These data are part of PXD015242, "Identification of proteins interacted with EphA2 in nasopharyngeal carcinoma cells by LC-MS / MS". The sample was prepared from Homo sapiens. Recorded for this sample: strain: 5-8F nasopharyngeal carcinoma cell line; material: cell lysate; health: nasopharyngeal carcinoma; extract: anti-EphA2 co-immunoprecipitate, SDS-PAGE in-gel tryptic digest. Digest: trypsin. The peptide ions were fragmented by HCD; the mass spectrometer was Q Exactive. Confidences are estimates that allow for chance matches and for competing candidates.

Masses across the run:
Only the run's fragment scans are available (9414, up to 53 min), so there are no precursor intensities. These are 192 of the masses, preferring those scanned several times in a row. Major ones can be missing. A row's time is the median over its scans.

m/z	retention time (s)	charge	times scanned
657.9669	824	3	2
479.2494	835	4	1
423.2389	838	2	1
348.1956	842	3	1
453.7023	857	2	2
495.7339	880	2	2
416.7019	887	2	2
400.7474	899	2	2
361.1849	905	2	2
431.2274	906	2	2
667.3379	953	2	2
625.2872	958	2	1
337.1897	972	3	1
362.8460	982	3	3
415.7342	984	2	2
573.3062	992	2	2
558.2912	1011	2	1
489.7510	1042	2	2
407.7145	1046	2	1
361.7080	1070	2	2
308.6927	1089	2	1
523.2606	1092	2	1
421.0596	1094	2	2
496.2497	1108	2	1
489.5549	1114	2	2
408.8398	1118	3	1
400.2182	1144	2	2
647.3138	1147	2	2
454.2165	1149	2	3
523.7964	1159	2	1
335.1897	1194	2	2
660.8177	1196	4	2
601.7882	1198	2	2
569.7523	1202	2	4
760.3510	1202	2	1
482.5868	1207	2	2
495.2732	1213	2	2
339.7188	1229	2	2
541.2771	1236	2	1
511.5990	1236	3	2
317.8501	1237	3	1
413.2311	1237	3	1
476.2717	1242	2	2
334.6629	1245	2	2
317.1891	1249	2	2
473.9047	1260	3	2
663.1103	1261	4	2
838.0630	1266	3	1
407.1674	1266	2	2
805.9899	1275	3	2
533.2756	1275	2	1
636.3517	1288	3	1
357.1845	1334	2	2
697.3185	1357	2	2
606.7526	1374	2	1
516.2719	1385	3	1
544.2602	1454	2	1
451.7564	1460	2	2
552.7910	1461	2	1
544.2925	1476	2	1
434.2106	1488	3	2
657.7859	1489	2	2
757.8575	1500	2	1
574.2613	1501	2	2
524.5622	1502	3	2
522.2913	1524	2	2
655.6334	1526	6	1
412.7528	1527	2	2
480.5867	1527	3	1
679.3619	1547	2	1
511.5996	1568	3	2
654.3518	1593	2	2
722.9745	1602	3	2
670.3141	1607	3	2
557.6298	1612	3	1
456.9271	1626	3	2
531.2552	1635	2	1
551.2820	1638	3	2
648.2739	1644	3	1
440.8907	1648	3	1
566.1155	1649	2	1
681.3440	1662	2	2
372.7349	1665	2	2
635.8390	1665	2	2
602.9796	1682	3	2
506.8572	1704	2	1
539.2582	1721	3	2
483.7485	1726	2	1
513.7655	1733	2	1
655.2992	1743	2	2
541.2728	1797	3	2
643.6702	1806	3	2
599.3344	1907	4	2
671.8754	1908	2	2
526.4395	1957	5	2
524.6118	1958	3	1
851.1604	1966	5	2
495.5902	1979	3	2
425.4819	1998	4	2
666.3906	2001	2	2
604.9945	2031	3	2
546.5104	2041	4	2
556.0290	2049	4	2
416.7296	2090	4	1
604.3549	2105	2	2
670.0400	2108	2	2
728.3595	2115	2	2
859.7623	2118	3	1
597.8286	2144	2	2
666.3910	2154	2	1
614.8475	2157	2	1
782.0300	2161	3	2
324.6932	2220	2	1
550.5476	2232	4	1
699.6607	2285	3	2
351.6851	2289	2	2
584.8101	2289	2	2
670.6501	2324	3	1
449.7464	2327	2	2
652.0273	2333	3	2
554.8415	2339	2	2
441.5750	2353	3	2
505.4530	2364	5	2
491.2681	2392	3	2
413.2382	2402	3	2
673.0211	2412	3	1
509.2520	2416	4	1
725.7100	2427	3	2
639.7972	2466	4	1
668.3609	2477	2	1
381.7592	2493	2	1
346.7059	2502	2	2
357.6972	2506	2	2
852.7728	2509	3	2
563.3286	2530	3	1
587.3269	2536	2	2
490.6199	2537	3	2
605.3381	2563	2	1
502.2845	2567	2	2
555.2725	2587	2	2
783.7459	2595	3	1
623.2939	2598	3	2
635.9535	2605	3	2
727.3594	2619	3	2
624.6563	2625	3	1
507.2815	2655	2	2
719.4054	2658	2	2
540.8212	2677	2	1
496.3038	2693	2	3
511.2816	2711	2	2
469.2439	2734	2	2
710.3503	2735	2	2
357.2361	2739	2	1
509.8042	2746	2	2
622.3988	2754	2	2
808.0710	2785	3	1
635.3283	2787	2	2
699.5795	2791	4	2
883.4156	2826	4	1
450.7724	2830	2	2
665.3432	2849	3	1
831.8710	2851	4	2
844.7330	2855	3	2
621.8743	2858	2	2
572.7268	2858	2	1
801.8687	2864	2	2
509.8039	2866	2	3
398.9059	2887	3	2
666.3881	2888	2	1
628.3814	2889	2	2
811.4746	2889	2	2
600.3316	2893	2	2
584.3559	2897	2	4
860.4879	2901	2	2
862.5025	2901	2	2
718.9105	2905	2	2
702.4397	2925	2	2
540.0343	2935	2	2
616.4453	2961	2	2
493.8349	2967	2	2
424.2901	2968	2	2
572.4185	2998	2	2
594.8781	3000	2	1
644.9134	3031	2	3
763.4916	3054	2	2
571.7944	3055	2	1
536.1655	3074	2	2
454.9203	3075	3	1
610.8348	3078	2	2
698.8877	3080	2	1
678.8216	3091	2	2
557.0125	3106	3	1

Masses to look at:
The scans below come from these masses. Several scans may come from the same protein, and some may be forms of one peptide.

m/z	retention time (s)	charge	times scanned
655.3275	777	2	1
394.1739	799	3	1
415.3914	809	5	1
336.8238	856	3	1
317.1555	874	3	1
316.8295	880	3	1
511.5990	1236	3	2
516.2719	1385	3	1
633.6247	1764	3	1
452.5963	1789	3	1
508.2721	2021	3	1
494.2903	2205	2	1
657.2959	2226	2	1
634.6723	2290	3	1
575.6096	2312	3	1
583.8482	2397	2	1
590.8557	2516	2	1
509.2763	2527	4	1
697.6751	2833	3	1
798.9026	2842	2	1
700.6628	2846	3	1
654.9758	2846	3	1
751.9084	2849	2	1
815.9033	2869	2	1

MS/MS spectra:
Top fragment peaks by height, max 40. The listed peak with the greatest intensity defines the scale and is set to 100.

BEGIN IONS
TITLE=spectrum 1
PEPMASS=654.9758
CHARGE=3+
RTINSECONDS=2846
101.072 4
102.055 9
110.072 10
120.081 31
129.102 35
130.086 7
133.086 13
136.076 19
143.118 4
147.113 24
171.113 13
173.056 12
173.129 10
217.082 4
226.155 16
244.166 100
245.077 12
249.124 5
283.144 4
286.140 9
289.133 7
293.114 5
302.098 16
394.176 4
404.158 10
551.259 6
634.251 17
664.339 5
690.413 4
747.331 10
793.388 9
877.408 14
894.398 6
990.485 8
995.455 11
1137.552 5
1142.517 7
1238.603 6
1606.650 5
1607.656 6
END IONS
Peak annotations: none
Best hit: no peptide assigned

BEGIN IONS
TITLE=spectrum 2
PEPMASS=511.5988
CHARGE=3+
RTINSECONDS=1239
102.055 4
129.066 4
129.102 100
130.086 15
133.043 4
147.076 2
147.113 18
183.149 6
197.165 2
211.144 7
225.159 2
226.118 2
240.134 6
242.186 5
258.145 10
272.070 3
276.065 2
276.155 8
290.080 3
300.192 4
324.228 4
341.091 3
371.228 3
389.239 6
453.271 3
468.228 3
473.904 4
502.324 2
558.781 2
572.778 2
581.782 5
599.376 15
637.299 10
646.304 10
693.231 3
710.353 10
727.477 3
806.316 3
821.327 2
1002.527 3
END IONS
Peak annotations:
147.11 → y1 +K
276.16 → y2 +E
389.24 → y3 +L
502.32 → y4 +L
599.38 → y5 +P
300.19 → y5^2
727.48 → y6 +K
1002.53 → y8 +C(cam)D
581.78 → y9^2 +C(cam)
646.30 → y10^2 +E
710.35 → y11^2 +K
473.90 → y11^3
242.19 → b2 +LK
371.23 → b3 +E
806.32 → b6 +C(cam)C(cam)D
572.78 → b9^2 +KPL
129.10 → y1-18
130.09 → y1-17
258.15 → y2-18
637.30 → y10-18^2
225.16 → b2-17
183.15 → PL-28 internal
211.14 → PL internal
272.07 → EC(cam)-18 internal
276.07 → C(cam)D internal
290.08 → EC(cam) internal
324.23 → PLL internal
453.27 → PLLE internal
102.06 → imm(E)
133.04 → imm(C(cam))
Best hit: LKEC(cam)C(cam)DKPLLEK
Estimated confidence: firm
Other possibilities: none found
From: Albumin (ALB, P02769, Bos taurus), a common contaminant

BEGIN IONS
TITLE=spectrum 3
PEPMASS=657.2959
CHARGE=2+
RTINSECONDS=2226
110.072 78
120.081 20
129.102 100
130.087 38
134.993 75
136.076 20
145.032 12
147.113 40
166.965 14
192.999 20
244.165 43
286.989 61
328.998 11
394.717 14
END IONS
Peak annotations:
147.11 → y1 +K
244.17 → y2 +P
129.10 → y1-18
130.09 → y1-17
136.08 → imm(Y)
Best hit: KGSGDYM(ox)PMSPK
Estimated confidence: speculative
Other possibilities: KGSGDYMPM(ox)SPK - speculative
Too few site-determining ions to place the modification firmly.
From: Insulin receptor substrate 1 (IRS1, P35568), if the peptide is right

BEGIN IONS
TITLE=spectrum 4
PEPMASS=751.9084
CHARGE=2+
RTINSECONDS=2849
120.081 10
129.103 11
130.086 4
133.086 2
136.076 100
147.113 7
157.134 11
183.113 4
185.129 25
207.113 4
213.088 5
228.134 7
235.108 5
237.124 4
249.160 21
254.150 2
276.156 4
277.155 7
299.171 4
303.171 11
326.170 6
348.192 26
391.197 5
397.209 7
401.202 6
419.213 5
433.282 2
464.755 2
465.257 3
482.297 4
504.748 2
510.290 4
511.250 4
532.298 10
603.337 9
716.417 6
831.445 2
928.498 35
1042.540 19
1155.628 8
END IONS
Peak annotations:
147.11 → y1 +K
276.16 → y2 +E
419.21 → y3 +E(me)
532.30 → y4 +L
603.34 → y5 +A
716.42 → y6 +L
831.45 → y7 +D
928.50 → y8 +P
464.76 → y8^2
1042.54 → y9 +N
1155.63 → y10 +I
185.13 → b2 +LA
348.19 → b3 +Y
129.10 → y1-18
130.09 → y1-17
401.20 → y3-18
157.13 → a2
207.11 → AY-28 internal
213.09 → PD internal
228.13 → IN internal
235.11 → AY internal
249.16 → YI-28 internal
277.16 → YI internal
326.17 → PDL internal
391.20 → YIN internal
397.21 → PDLA internal
510.29 → PDLAL internal
136.08 → imm(Y)
Best hit: LAYINPDLALE(me)EK
Estimated confidence: good
Other possibilities: none found
From: Stress-induced-phosphoprotein 1 (STIP1, P31948)

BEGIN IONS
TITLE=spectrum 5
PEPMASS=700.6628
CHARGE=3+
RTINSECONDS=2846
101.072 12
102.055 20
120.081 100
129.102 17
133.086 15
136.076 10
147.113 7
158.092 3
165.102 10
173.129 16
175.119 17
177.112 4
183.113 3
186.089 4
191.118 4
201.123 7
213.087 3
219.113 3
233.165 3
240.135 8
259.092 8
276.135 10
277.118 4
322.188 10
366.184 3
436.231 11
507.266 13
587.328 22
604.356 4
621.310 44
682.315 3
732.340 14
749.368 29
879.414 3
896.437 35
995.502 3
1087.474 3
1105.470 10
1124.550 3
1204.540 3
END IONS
Peak annotations: none
Best hit: unidentified

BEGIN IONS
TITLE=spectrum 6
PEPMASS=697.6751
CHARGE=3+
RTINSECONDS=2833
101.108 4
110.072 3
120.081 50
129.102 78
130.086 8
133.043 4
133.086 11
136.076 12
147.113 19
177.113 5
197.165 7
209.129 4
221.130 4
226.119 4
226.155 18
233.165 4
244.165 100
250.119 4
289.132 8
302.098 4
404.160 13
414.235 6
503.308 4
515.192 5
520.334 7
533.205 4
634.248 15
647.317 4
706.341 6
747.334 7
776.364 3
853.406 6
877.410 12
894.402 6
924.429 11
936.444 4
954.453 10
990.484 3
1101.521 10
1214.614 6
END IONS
Peak annotations: none
Best hit: unassigned

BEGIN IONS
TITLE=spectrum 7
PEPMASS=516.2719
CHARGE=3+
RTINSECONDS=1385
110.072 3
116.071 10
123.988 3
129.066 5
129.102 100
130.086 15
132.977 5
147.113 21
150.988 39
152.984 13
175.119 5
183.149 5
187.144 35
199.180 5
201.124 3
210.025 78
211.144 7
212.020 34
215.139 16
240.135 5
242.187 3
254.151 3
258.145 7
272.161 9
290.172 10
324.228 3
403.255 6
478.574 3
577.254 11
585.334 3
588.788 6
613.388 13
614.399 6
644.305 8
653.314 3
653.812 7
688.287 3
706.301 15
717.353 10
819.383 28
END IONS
Relative to scan 2, this peptide measures about 14.02 Da heavier. Shared peaks include that scan's b2 and y1. Shifted by that mass, divided by the ion's charge: scan 2's y2 to 290.17, y3 to 403.26, y5 to 613.39, y9^2 to 588.79, y10^2 to 653.31.
Peak annotations:
147.11 → y1 +K
290.17 → y2 +E(me)
403.26 → y3 +L
613.39 → y5 +PL
588.79 → y9^2
653.31 → y10^2 +E
717.35 → y11^2 +K
478.57 → y11^3
242.19 → b2 +LK
129.10 → y1-18
130.09 → y1-17
272.16 → y2-18
644.31 → y10-18^2
Best hit: LKEC(cam)C(cam)DKPLLE(me)K
Estimated confidence: good
Other possibilities: none found
From: Albumin (ALB, P02769, Bos taurus), a common contaminant

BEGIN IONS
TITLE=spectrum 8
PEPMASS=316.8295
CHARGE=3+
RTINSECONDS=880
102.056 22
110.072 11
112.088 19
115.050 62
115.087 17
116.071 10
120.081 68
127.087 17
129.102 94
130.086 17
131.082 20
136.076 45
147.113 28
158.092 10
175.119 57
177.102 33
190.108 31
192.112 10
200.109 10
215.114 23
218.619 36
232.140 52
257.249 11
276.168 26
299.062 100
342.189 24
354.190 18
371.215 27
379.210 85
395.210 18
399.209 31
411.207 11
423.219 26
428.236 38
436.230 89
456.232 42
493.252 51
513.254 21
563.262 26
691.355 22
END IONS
Peak annotations:
175.12 → y1 +R
563.26 → y4 +DC(cam)L
691.36 → y5 +K
423.22 → y7^2 +GP
158.09 → y1-17
131.08 → a2
112.09 → imm(R-17)
Best hit: TGPKDC(cam)LR picked at isotope +2
Estimated confidence: fair
Other possibilities: none found
From: Signal transducing adapter molecule 1 (STAM, Q92783), if the peptide is right

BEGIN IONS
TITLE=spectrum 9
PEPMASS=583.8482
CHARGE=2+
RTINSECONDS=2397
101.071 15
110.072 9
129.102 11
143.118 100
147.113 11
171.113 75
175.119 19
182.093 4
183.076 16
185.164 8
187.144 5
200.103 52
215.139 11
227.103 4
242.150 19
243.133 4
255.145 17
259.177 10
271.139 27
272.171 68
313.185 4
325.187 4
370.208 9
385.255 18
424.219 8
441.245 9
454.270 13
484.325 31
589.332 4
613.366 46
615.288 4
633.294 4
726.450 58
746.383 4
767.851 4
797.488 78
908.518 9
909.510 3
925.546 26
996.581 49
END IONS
Peak annotations:
175.12 → y1 +R
272.17 → y2 +P
385.26 → y3 +I
484.33 → y4 +V
613.37 → y5 +E
726.45 → y6 +L
797.49 → y7 +A
925.55 → y8 +Q
996.58 → y9 +A
171.11 → b2 +AV
242.15 → b3 +A
370.21 → b4 +Q
441.25 → b5 +A
255.15 → y2-17
908.52 → y8-17
454.27 → y8-18^2
424.22 → b5-17
143.12 → a2
200.10 → AQ internal
215.14 → LE-28 internal
243.13 → LE internal
271.14 → AQA internal
313.19 → QAL internal
101.07 → imm(Q)
Best hit: AVAQALEVIPR
Estimated confidence: firm
Other possibilities: none found
From: T-complex protein 1 subunit gamma (CCT3, P49368)

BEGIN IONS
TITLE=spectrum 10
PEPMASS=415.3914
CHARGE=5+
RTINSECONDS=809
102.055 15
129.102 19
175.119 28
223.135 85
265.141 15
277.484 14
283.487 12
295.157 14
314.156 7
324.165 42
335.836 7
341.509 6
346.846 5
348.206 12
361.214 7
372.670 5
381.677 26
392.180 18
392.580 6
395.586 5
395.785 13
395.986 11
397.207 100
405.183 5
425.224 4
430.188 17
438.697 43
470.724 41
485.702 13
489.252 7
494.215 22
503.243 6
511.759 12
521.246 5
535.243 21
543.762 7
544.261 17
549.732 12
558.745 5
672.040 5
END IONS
Peak annotations:
175.12 → y1 +R
223.14 → y3^2 +NR
324.17 → y5^2 +SD
381.68 → y6^2 +D
438.70 → y7^2 +N
397.21 → b8^2
265.14 → b8^3
470.72 → b9^2 +M(ox)
314.16 → b9^3
535.24 → b10^2 +E
372.67 → y6-18^2
430.19 → y7-17^2
494.22 → y8-17^2
558.75 → y9-17^2
102.06 → imm(E)
Best hit: GPRPGRGDM(ox)EQNDSDNRR
Estimated confidence: good
Other possibilities: none found
From: Ras GTPase-activating protein-binding protein 2 (G3BP2, Q9UN86)

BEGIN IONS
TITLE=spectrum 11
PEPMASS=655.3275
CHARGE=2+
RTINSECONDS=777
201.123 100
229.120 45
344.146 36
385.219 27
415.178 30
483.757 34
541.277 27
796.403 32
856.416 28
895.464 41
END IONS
Peak annotations:
796.40 → y6
895.46 → y7 +V
483.76 → y8^2 +A
541.28 → y9^2 +D
229.12 → b2 +VQ(deam)
344.15 → b3 +D
415.18 → b4 +A
385.22 → y3-18
201.12 → a2
Best hit: VQ(deam)DAVQQHQQK
Estimated confidence: good
Other possibilities: none found
From: ATPase family AAA domain-containing protein 3A (ATAD3A, Q9NVI7)

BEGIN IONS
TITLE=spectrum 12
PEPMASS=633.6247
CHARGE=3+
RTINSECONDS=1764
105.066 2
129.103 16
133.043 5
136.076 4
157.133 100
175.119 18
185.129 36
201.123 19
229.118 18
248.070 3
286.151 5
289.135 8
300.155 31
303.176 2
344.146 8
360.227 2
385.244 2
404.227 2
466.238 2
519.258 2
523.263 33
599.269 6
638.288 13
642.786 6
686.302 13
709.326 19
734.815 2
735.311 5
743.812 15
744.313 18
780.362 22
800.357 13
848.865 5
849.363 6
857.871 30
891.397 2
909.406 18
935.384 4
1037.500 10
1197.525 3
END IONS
Peak annotations:
175.12 → y1 +R
303.18 → y2 +Q
466.24 → y3 +Y
523.26 → y4 +G
638.29 → y5 +D
709.33 → y6 +A
780.36 → y7 +A
909.41 → y8 +E
1037.50 → y9 +K
519.26 → y9^2
1197.53 → y10 +C(cam)
599.27 → y10^2
642.79 → y11^2 +S
686.30 → y12^2 +S
743.81 → y13^2 +D
800.36 → y14^2 +L
857.87 → y15^2 +D
185.13 → b2 +AL
300.16 → b3 +D
286.15 → y2-17
891.40 → y8-18
734.82 → y13-18^2
848.87 → y15-18^2
849.36 → y15-17^2
157.13 → a2
201.12 → LD-28 internal
229.12 → LD internal
248.07 → SC(cam) internal
289.14 → C(cam)K internal
344.15 → DLD internal
133.04 → imm(C(cam))
136.08 → imm(Y)
744.31 → y13^2 M+1
Best hit: ALDLDSSC(cam)KEAADGYQR
Estimated confidence: firm
Other possibilities: none found
From: Stress-induced-phosphoprotein 1 (STIP1, P31948)

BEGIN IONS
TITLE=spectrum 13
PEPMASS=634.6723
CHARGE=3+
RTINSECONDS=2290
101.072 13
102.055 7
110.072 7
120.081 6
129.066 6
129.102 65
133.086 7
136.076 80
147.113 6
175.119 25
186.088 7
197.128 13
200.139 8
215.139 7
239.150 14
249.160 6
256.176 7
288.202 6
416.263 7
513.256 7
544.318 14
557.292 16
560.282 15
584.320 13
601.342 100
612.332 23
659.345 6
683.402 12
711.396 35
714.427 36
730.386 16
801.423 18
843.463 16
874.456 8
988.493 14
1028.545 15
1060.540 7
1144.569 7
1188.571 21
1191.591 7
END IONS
Peak annotations: none
Best hit: no confident match

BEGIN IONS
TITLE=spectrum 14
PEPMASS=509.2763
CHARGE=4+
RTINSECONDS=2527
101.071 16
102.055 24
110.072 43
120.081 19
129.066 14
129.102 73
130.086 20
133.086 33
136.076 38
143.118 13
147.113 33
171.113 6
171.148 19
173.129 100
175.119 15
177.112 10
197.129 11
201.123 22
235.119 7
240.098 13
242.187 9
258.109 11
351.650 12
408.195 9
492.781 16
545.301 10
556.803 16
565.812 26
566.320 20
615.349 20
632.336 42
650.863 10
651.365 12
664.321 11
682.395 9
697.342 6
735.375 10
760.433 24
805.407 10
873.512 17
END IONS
Peak annotations:
175.12 → y1 +R
545.30 → y4 +EQI
632.34 → y5 +S
760.43 → y6 +K
873.51 → y7 +L
565.81 → y9^2 +EQ
615.35 → y10^2 +V
650.86 → y11^2 +A
242.19 → b2 +LK
805.41 → b7
492.78 → y8-17^2
556.80 → y9-18^2
177.11 → b3-18^2
101.07 → imm(Q)
102.06 → imm(E)
136.08 → imm(Y)
651.37 → y11^2 M+1
Best hit: LKEYEAAVEQLKSEQIR
Estimated confidence: firm
Other possibilities: none found
From: ATPase family AAA domain-containing protein 3A (ATAD3A, Q9NVI7) (or a close relative)

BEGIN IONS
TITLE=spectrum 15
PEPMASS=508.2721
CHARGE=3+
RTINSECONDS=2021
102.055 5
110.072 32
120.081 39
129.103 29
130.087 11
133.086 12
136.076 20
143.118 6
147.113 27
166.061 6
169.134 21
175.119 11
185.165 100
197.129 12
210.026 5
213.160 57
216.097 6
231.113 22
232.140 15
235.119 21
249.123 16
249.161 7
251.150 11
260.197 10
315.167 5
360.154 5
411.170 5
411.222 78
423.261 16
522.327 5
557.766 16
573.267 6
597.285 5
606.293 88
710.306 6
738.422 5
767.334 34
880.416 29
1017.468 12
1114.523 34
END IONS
Peak annotations:
175.12 → y1 +R
232.14 → y2 +G
710.31 → y6
767.33 → y7 +G
880.42 → y8 +L
1017.47 → y9 +H
1114.52 → y10 +P
557.77 → y10^2
606.29 → y11^2 +P
213.16 → b2 +IV
597.29 → y11-18^2
185.17 → a2
169.13 → VP-28 internal
197.13 → VP internal
235.12 → PH internal
251.15 → HL internal
102.06 → imm(E)
110.07 → imm(H)
136.08 → imm(Y)
Best hit: IVVPPHLGYGEEGR
Estimated confidence: firm
Other possibilities: none found
From: Peptidyl-prolyl cis-trans isomerase FKBP9 (FKBP9, O95302)

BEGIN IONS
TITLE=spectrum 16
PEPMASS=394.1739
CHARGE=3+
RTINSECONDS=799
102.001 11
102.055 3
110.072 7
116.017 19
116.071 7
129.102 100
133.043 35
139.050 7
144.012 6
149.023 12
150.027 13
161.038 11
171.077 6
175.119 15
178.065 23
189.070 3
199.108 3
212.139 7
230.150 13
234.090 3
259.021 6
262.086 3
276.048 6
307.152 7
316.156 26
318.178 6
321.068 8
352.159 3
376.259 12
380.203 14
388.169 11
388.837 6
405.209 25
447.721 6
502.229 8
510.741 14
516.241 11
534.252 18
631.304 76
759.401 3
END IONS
Peak annotations:
175.12 → y1 +R
318.18 → y2 +E(me)
405.21 → y3 +S
534.25 → y4 +E
631.30 → y5 +P
316.16 → y5^2
759.40 → y6 +K
380.20 → y6^2
510.74 → y8^2 +C(cam)T
321.07 → b2 +C(cam)C(cam)
516.24 → y4-18
307.15 → y5-18^2
502.23 → y8-17^2
133.04 → a1
388.17 → precursor-18^3
212.14 → TK-18 internal
230.15 → TK internal
234.09 → C(cam)T-28 internal
262.09 → C(cam)T internal
102.06 → imm(E)
Best hit: C(cam)C(cam)TKPESE(me)R
Estimated confidence: good
Other possibilities: none found
From: Albumin (ALB, P02769, Bos taurus), a common contaminant

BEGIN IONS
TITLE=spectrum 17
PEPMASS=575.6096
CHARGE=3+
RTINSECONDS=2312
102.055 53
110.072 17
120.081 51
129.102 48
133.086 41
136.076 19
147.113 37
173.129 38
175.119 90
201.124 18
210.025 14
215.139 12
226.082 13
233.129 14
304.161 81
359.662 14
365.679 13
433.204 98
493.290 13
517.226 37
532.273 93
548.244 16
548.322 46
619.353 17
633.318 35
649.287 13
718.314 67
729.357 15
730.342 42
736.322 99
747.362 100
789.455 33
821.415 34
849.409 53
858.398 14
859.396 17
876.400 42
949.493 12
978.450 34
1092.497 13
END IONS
Peak annotations:
175.12 → y1 +R
304.16 → y2 +E
433.20 → y3 +E
532.27 → y4 +V
633.32 → y5 +T
747.36 → y6 +N
876.40 → y7 +E
548.24 → b4
649.29 → b5 +T
736.32 → b6 +S
849.41 → b7 +L
978.45 → b8 +E
1092.50 → b9 +N
729.36 → y6-18
730.34 → y6-17
858.40 → y7-18
718.31 → b6-18
359.66 → b6-18^2
102.06 → a1
821.42 → a7
173.13 → SL-28 internal
201.12 → SL internal
120.08 → imm(F)
Best hit: ERDFTSLENTVEER
Estimated confidence: firm
Other possibilities: none found
From: Cytoskeleton-associated protein 4 (CKAP4, Q07065)

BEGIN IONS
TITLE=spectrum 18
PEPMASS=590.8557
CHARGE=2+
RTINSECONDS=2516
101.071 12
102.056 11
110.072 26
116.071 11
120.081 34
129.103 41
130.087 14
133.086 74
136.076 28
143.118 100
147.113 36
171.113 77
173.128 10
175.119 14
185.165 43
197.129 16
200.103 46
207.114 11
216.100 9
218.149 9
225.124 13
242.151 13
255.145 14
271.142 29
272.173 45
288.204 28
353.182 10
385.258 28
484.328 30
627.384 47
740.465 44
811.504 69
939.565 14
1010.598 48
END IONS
Against scan 9, this peptide measures about 14.01 Da heavier. Shared peaks include that scan's b2, b3, y1, y2, y3 and y4. Shifted by that mass: that scan's y5 to 627.38, y6 to 740.47, y7 to 811.50, y8 to 939.57, y9 to 1010.60.
Peak annotations:
175.12 → y1 +R
272.17 → y2 +P
385.26 → y3 +I
484.33 → y4 +V
627.38 → y5 +E(me)
740.47 → y6 +L
811.50 → y7 +A
939.57 → y8 +Q
1010.60 → y9 +A
171.11 → b2 +AV
242.15 → b3 +A
255.15 → y2-17
353.18 → b4-17
143.12 → a2
200.10 → AQ internal
271.14 → AQA internal
101.07 → imm(Q)
Best hit: AVAQALE(me)VIPR
Estimated confidence: good
Other possibilities: none found
From: T-complex protein 1 subunit gamma (CCT3, P49368)

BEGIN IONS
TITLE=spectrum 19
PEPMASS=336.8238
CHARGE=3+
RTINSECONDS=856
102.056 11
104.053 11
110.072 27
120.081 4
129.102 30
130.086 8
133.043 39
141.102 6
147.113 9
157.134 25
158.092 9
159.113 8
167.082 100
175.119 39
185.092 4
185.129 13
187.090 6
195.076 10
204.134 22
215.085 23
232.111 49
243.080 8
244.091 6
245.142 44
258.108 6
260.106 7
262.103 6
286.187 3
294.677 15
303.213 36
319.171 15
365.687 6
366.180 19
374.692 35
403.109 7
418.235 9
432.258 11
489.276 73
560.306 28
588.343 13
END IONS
Peak annotations:
175.12 → y1 +R
303.21 → y2 +K
432.26 → y3 +E
489.28 → y4 +G
245.14 → y4^2
588.34 → y5 +V
294.68 → y5^2
374.69 → y6^2 +C(cam)
158.09 → y1-17
286.19 → y2-17
365.69 → y6-18^2
366.18 → y6-17^2
243.08 → b2-18
403.11 → b3-18
102.06 → a1
232.11 → C(cam)V-28 internal
260.11 → C(cam)V internal
104.05 → imm(M)
133.04 → imm(C(cam))
Best hit: EMC(cam)VGEKR
Estimated confidence: firm
Other possibilities: none found
From: Peptidyl-prolyl cis-trans isomerase FKBP9 (FKBP9, O95302) (or a close relative)

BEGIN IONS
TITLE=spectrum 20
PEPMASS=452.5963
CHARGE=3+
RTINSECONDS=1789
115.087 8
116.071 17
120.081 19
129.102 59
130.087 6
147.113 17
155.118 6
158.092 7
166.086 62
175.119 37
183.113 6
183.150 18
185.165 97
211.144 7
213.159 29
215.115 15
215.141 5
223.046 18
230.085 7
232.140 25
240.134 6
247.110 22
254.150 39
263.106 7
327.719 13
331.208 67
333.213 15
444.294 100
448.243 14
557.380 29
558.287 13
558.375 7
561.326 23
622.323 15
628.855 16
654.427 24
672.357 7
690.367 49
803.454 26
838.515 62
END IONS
Peak annotations:
175.12 → y1 +R
232.14 → y2 +G
331.21 → y3 +V
444.29 → y4 +L
557.38 → y5 +L
654.43 → y6 +P
327.72 → y6^2
838.52 → y8 +PS
628.86 → y11^2 +M(ox)E(me)K
247.11 → b2 +VM(ox)
158.09 → y1-17
215.12 → y2-17
183.11 → b2-64
183.15 → PL-28 internal
185.17 → LV-28 internal
211.14 → PL internal
213.16 → LV internal
Best hit: VM(ox)E(me)KPSPLLVGR
Estimated confidence: good
Other possibilities: none found
From: Ras GTPase-activating protein-binding protein 2 (G3BP2, Q9UN86) (or a close relative)

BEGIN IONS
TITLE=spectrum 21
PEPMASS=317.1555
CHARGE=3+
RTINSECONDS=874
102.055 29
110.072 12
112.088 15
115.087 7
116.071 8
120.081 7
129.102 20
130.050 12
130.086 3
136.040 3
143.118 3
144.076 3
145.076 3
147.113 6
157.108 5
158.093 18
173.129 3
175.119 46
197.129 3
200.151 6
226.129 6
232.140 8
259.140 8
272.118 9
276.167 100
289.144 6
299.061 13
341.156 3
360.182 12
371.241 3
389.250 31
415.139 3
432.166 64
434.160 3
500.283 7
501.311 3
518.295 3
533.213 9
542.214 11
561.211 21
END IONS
Peak annotations:
175.12 → y1 +R
276.17 → y2 +T
389.25 → y3 +L
518.30 → y4 +E
432.17 → b3 +RC(cam)D
561.21 → b4 +E
157.11 → y1-18
158.09 → y1-17
259.14 → y2-17
371.24 → y3-18
500.28 → y4-18
415.14 → b3-17
289.14 → a2
533.21 → a4
102.06 → imm(E)
112.09 → imm(R-17)
Best hit: RC(cam)DELTR
Estimated confidence: good
Other possibilities: none found
From: Probable ATP-dependent RNA helicase DDX5 (DDX5, P17844)

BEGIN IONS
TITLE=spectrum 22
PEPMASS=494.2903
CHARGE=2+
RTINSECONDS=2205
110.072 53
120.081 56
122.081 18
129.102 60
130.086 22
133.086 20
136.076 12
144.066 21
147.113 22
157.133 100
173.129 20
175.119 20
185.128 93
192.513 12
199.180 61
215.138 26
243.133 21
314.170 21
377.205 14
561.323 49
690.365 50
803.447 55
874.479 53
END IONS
Peak annotations:
147.11 → y1 +K
377.21 → y3 +TE
561.32 → y5 +AL
690.37 → y6 +Q(deam)
803.45 → y7 +L
874.48 → y8 +A
185.13 → b2 +LA
129.10 → y1-18
130.09 → y1-17
157.13 → a2
215.14 → LT internal
243.13 → LQ(deam) internal
314.17 → ALQ(deam) internal
Best hit: LALQ(deam)ALTEK
Estimated confidence: firm
Other possibilities: none found
From: Cytoskeleton-associated protein 4 (CKAP4, Q07065)

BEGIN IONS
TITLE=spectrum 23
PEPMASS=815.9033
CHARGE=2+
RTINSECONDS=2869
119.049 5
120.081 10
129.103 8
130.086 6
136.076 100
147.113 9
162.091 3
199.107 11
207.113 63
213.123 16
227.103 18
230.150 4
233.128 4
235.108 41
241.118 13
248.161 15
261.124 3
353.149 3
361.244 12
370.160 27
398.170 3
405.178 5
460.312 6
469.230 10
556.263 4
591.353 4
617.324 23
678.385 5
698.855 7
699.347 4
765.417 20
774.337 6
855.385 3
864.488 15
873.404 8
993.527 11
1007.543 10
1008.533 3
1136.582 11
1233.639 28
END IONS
Peak annotations:
147.11 → y1 +K
248.16 → y2 +T
361.24 → y3 +L
460.31 → y4 +V
591.35 → y5 +M
678.39 → y6 +S
765.42 → y7 +S
864.49 → y8 +V
1007.54 → y9 +E(me)
1136.58 → y10 +E
1233.64 → y11 +P
617.32 → y11^2
698.86 → y12^2 +Y
235.11 → b2 +SF
398.17 → b3 +Y
129.10 → y1-18
130.09 → y1-17
230.15 → y2-18
207.11 → a2
199.11 → PE-28 internal
227.10 → PE internal
233.13 → YP-28 internal
261.12 → YP internal
370.16 → PEE(me) internal
405.18 → VSSM internal
469.23 → PEE(me)V internal
556.26 → PEE(me)VS internal
120.08 → imm(F)
136.08 → imm(Y)
Best hit: SFYPEE(me)VSSMVLTK
Estimated confidence: tentative
Other possibilities: SFYPE(me)EVSSMVLTK - tentative
Too few site-determining ions to place the modification firmly.
From: Heat shock cognate 71 kDa protein (HSPA8, P11142)

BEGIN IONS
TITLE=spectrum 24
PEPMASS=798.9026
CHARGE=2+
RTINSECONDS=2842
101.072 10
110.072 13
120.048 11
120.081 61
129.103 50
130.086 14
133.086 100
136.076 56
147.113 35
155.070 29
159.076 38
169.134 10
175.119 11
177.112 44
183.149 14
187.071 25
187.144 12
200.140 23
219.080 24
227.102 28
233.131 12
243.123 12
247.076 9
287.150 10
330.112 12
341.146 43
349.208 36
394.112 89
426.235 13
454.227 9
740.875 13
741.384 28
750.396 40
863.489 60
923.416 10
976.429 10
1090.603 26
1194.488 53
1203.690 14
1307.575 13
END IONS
Peak annotations:
147.11 → y1 +K
349.21 → y3 +TT
750.40 → y7
863.49 → y8 +I
1090.60 → y10 +NI
1203.69 → y11 +L
741.38 → y13^2 +MM(ox)
247.08 → b2 +DM
394.11 → b3 +M(ox)
129.10 → y1-18
130.09 → y1-17
330.11 → b3-64
219.08 → a2
Best hit: DMM(ox)LNIINSSITTK
Estimated confidence: good
Other possibilities: none found
From: T-complex protein 1 subunit gamma (CCT3, P49368)

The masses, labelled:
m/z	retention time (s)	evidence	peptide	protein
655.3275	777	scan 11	VQ(deam)DAVQQHQQK	ATAD3A
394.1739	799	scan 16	C(cam)C(cam)TKPESE(me)R	ALB of Bos taurus, a contaminant
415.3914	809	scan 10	GPRPGRGDM(ox)EQNDSDNRR	G3BP2
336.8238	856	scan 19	EMC(cam)VGEKR	FKBP9 (or a close relative)
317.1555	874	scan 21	RC(cam)DELTR	DDX5
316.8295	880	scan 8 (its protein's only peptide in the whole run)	TGPKDC(cam)LR picked at isotope +2 (uncertain)	STAM, if the peptide is right (rests on one peptide)
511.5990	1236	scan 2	LKEC(cam)C(cam)DKPLLEK	ALB of Bos taurus, a contaminant
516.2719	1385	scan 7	LKEC(cam)C(cam)DKPLLE(me)K	ALB of Bos taurus, a contaminant
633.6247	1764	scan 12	ALDLDSSC(cam)KEAADGYQR	STIP1
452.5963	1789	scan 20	VM(ox)E(me)KPSPLLVGR	G3BP2 (or a close relative)
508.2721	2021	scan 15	IVVPPHLGYGEEGR	FKBP9
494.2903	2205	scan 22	LALQ(deam)ALTEK	CKAP4
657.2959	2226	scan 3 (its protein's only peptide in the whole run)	KGSGDYM(ox)PMSPK (only a guess)	IRS1, if the peptide is right (rests on one peptide)
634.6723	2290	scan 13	unknown	-
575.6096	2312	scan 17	ERDFTSLENTVEER	CKAP4
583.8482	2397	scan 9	AVAQALEVIPR	CCT3
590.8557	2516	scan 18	AVAQALE(me)VIPR	CCT3
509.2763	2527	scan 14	LKEYEAAVEQLKSEQIR	ATAD3A (or a close relative)
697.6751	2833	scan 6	unknown	-
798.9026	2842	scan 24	DMM(ox)LNIINSSITTK	CCT3
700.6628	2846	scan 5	unknown	-
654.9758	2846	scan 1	unknown	-
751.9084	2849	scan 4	LAYINPDLALE(me)EK	STIP1
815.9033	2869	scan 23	SFYPEE(me)VSSMVLTK (site uncertain)	HSPA8

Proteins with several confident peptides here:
- Scans 2, 7 and 16: 2 peptides of Albumin (ALB, P02769, Bos taurus), a common contaminant. These scans cover residues 298-309 and 460-468 of its 607 residues.
- Scans 4 and 12: 2 peptides of Stress-induced-phosphoprotein 1 (STIP1, P31948). These scans cover residues 352-364 and 454-470 of its 543 residues.
- Scans 9, 18 and 24: 2 peptides of T-complex protein 1 subunit gamma (CCT3, P49368). These scans cover residues 150-163 and 439-449 of its 545 residues.
- Scans 10 and 20: 2 peptides of Ras GTPase-activating protein-binding protein 2 (G3BP2, Q9UN86). These scans cover residues 2-13 and 306-323 of its 482 residues. 1 of the peptides could also come from a close relative.
- Scans 11 and 14: 2 peptides of ATPase family AAA domain-containing protein 3A (ATAD3A, Q9NVI7). These scans cover residues 93-109 and 558-568 of its 586 residues. 1 of the peptides could also come from a close relative.
- Scans 15 and 19: 2 peptides of Peptidyl-prolyl cis-trans isomerase FKBP9 (FKBP9, O95302). These scans cover residues 333-346 and 435-442 of its 570 residues. 1 of the peptides could also come from a close relative.
- Scans 17 and 22: 2 peptides of Cytoskeleton-associated protein 4 (CKAP4, Q07065). These scans cover residues 227-240 and 347-355 of its 602 residues.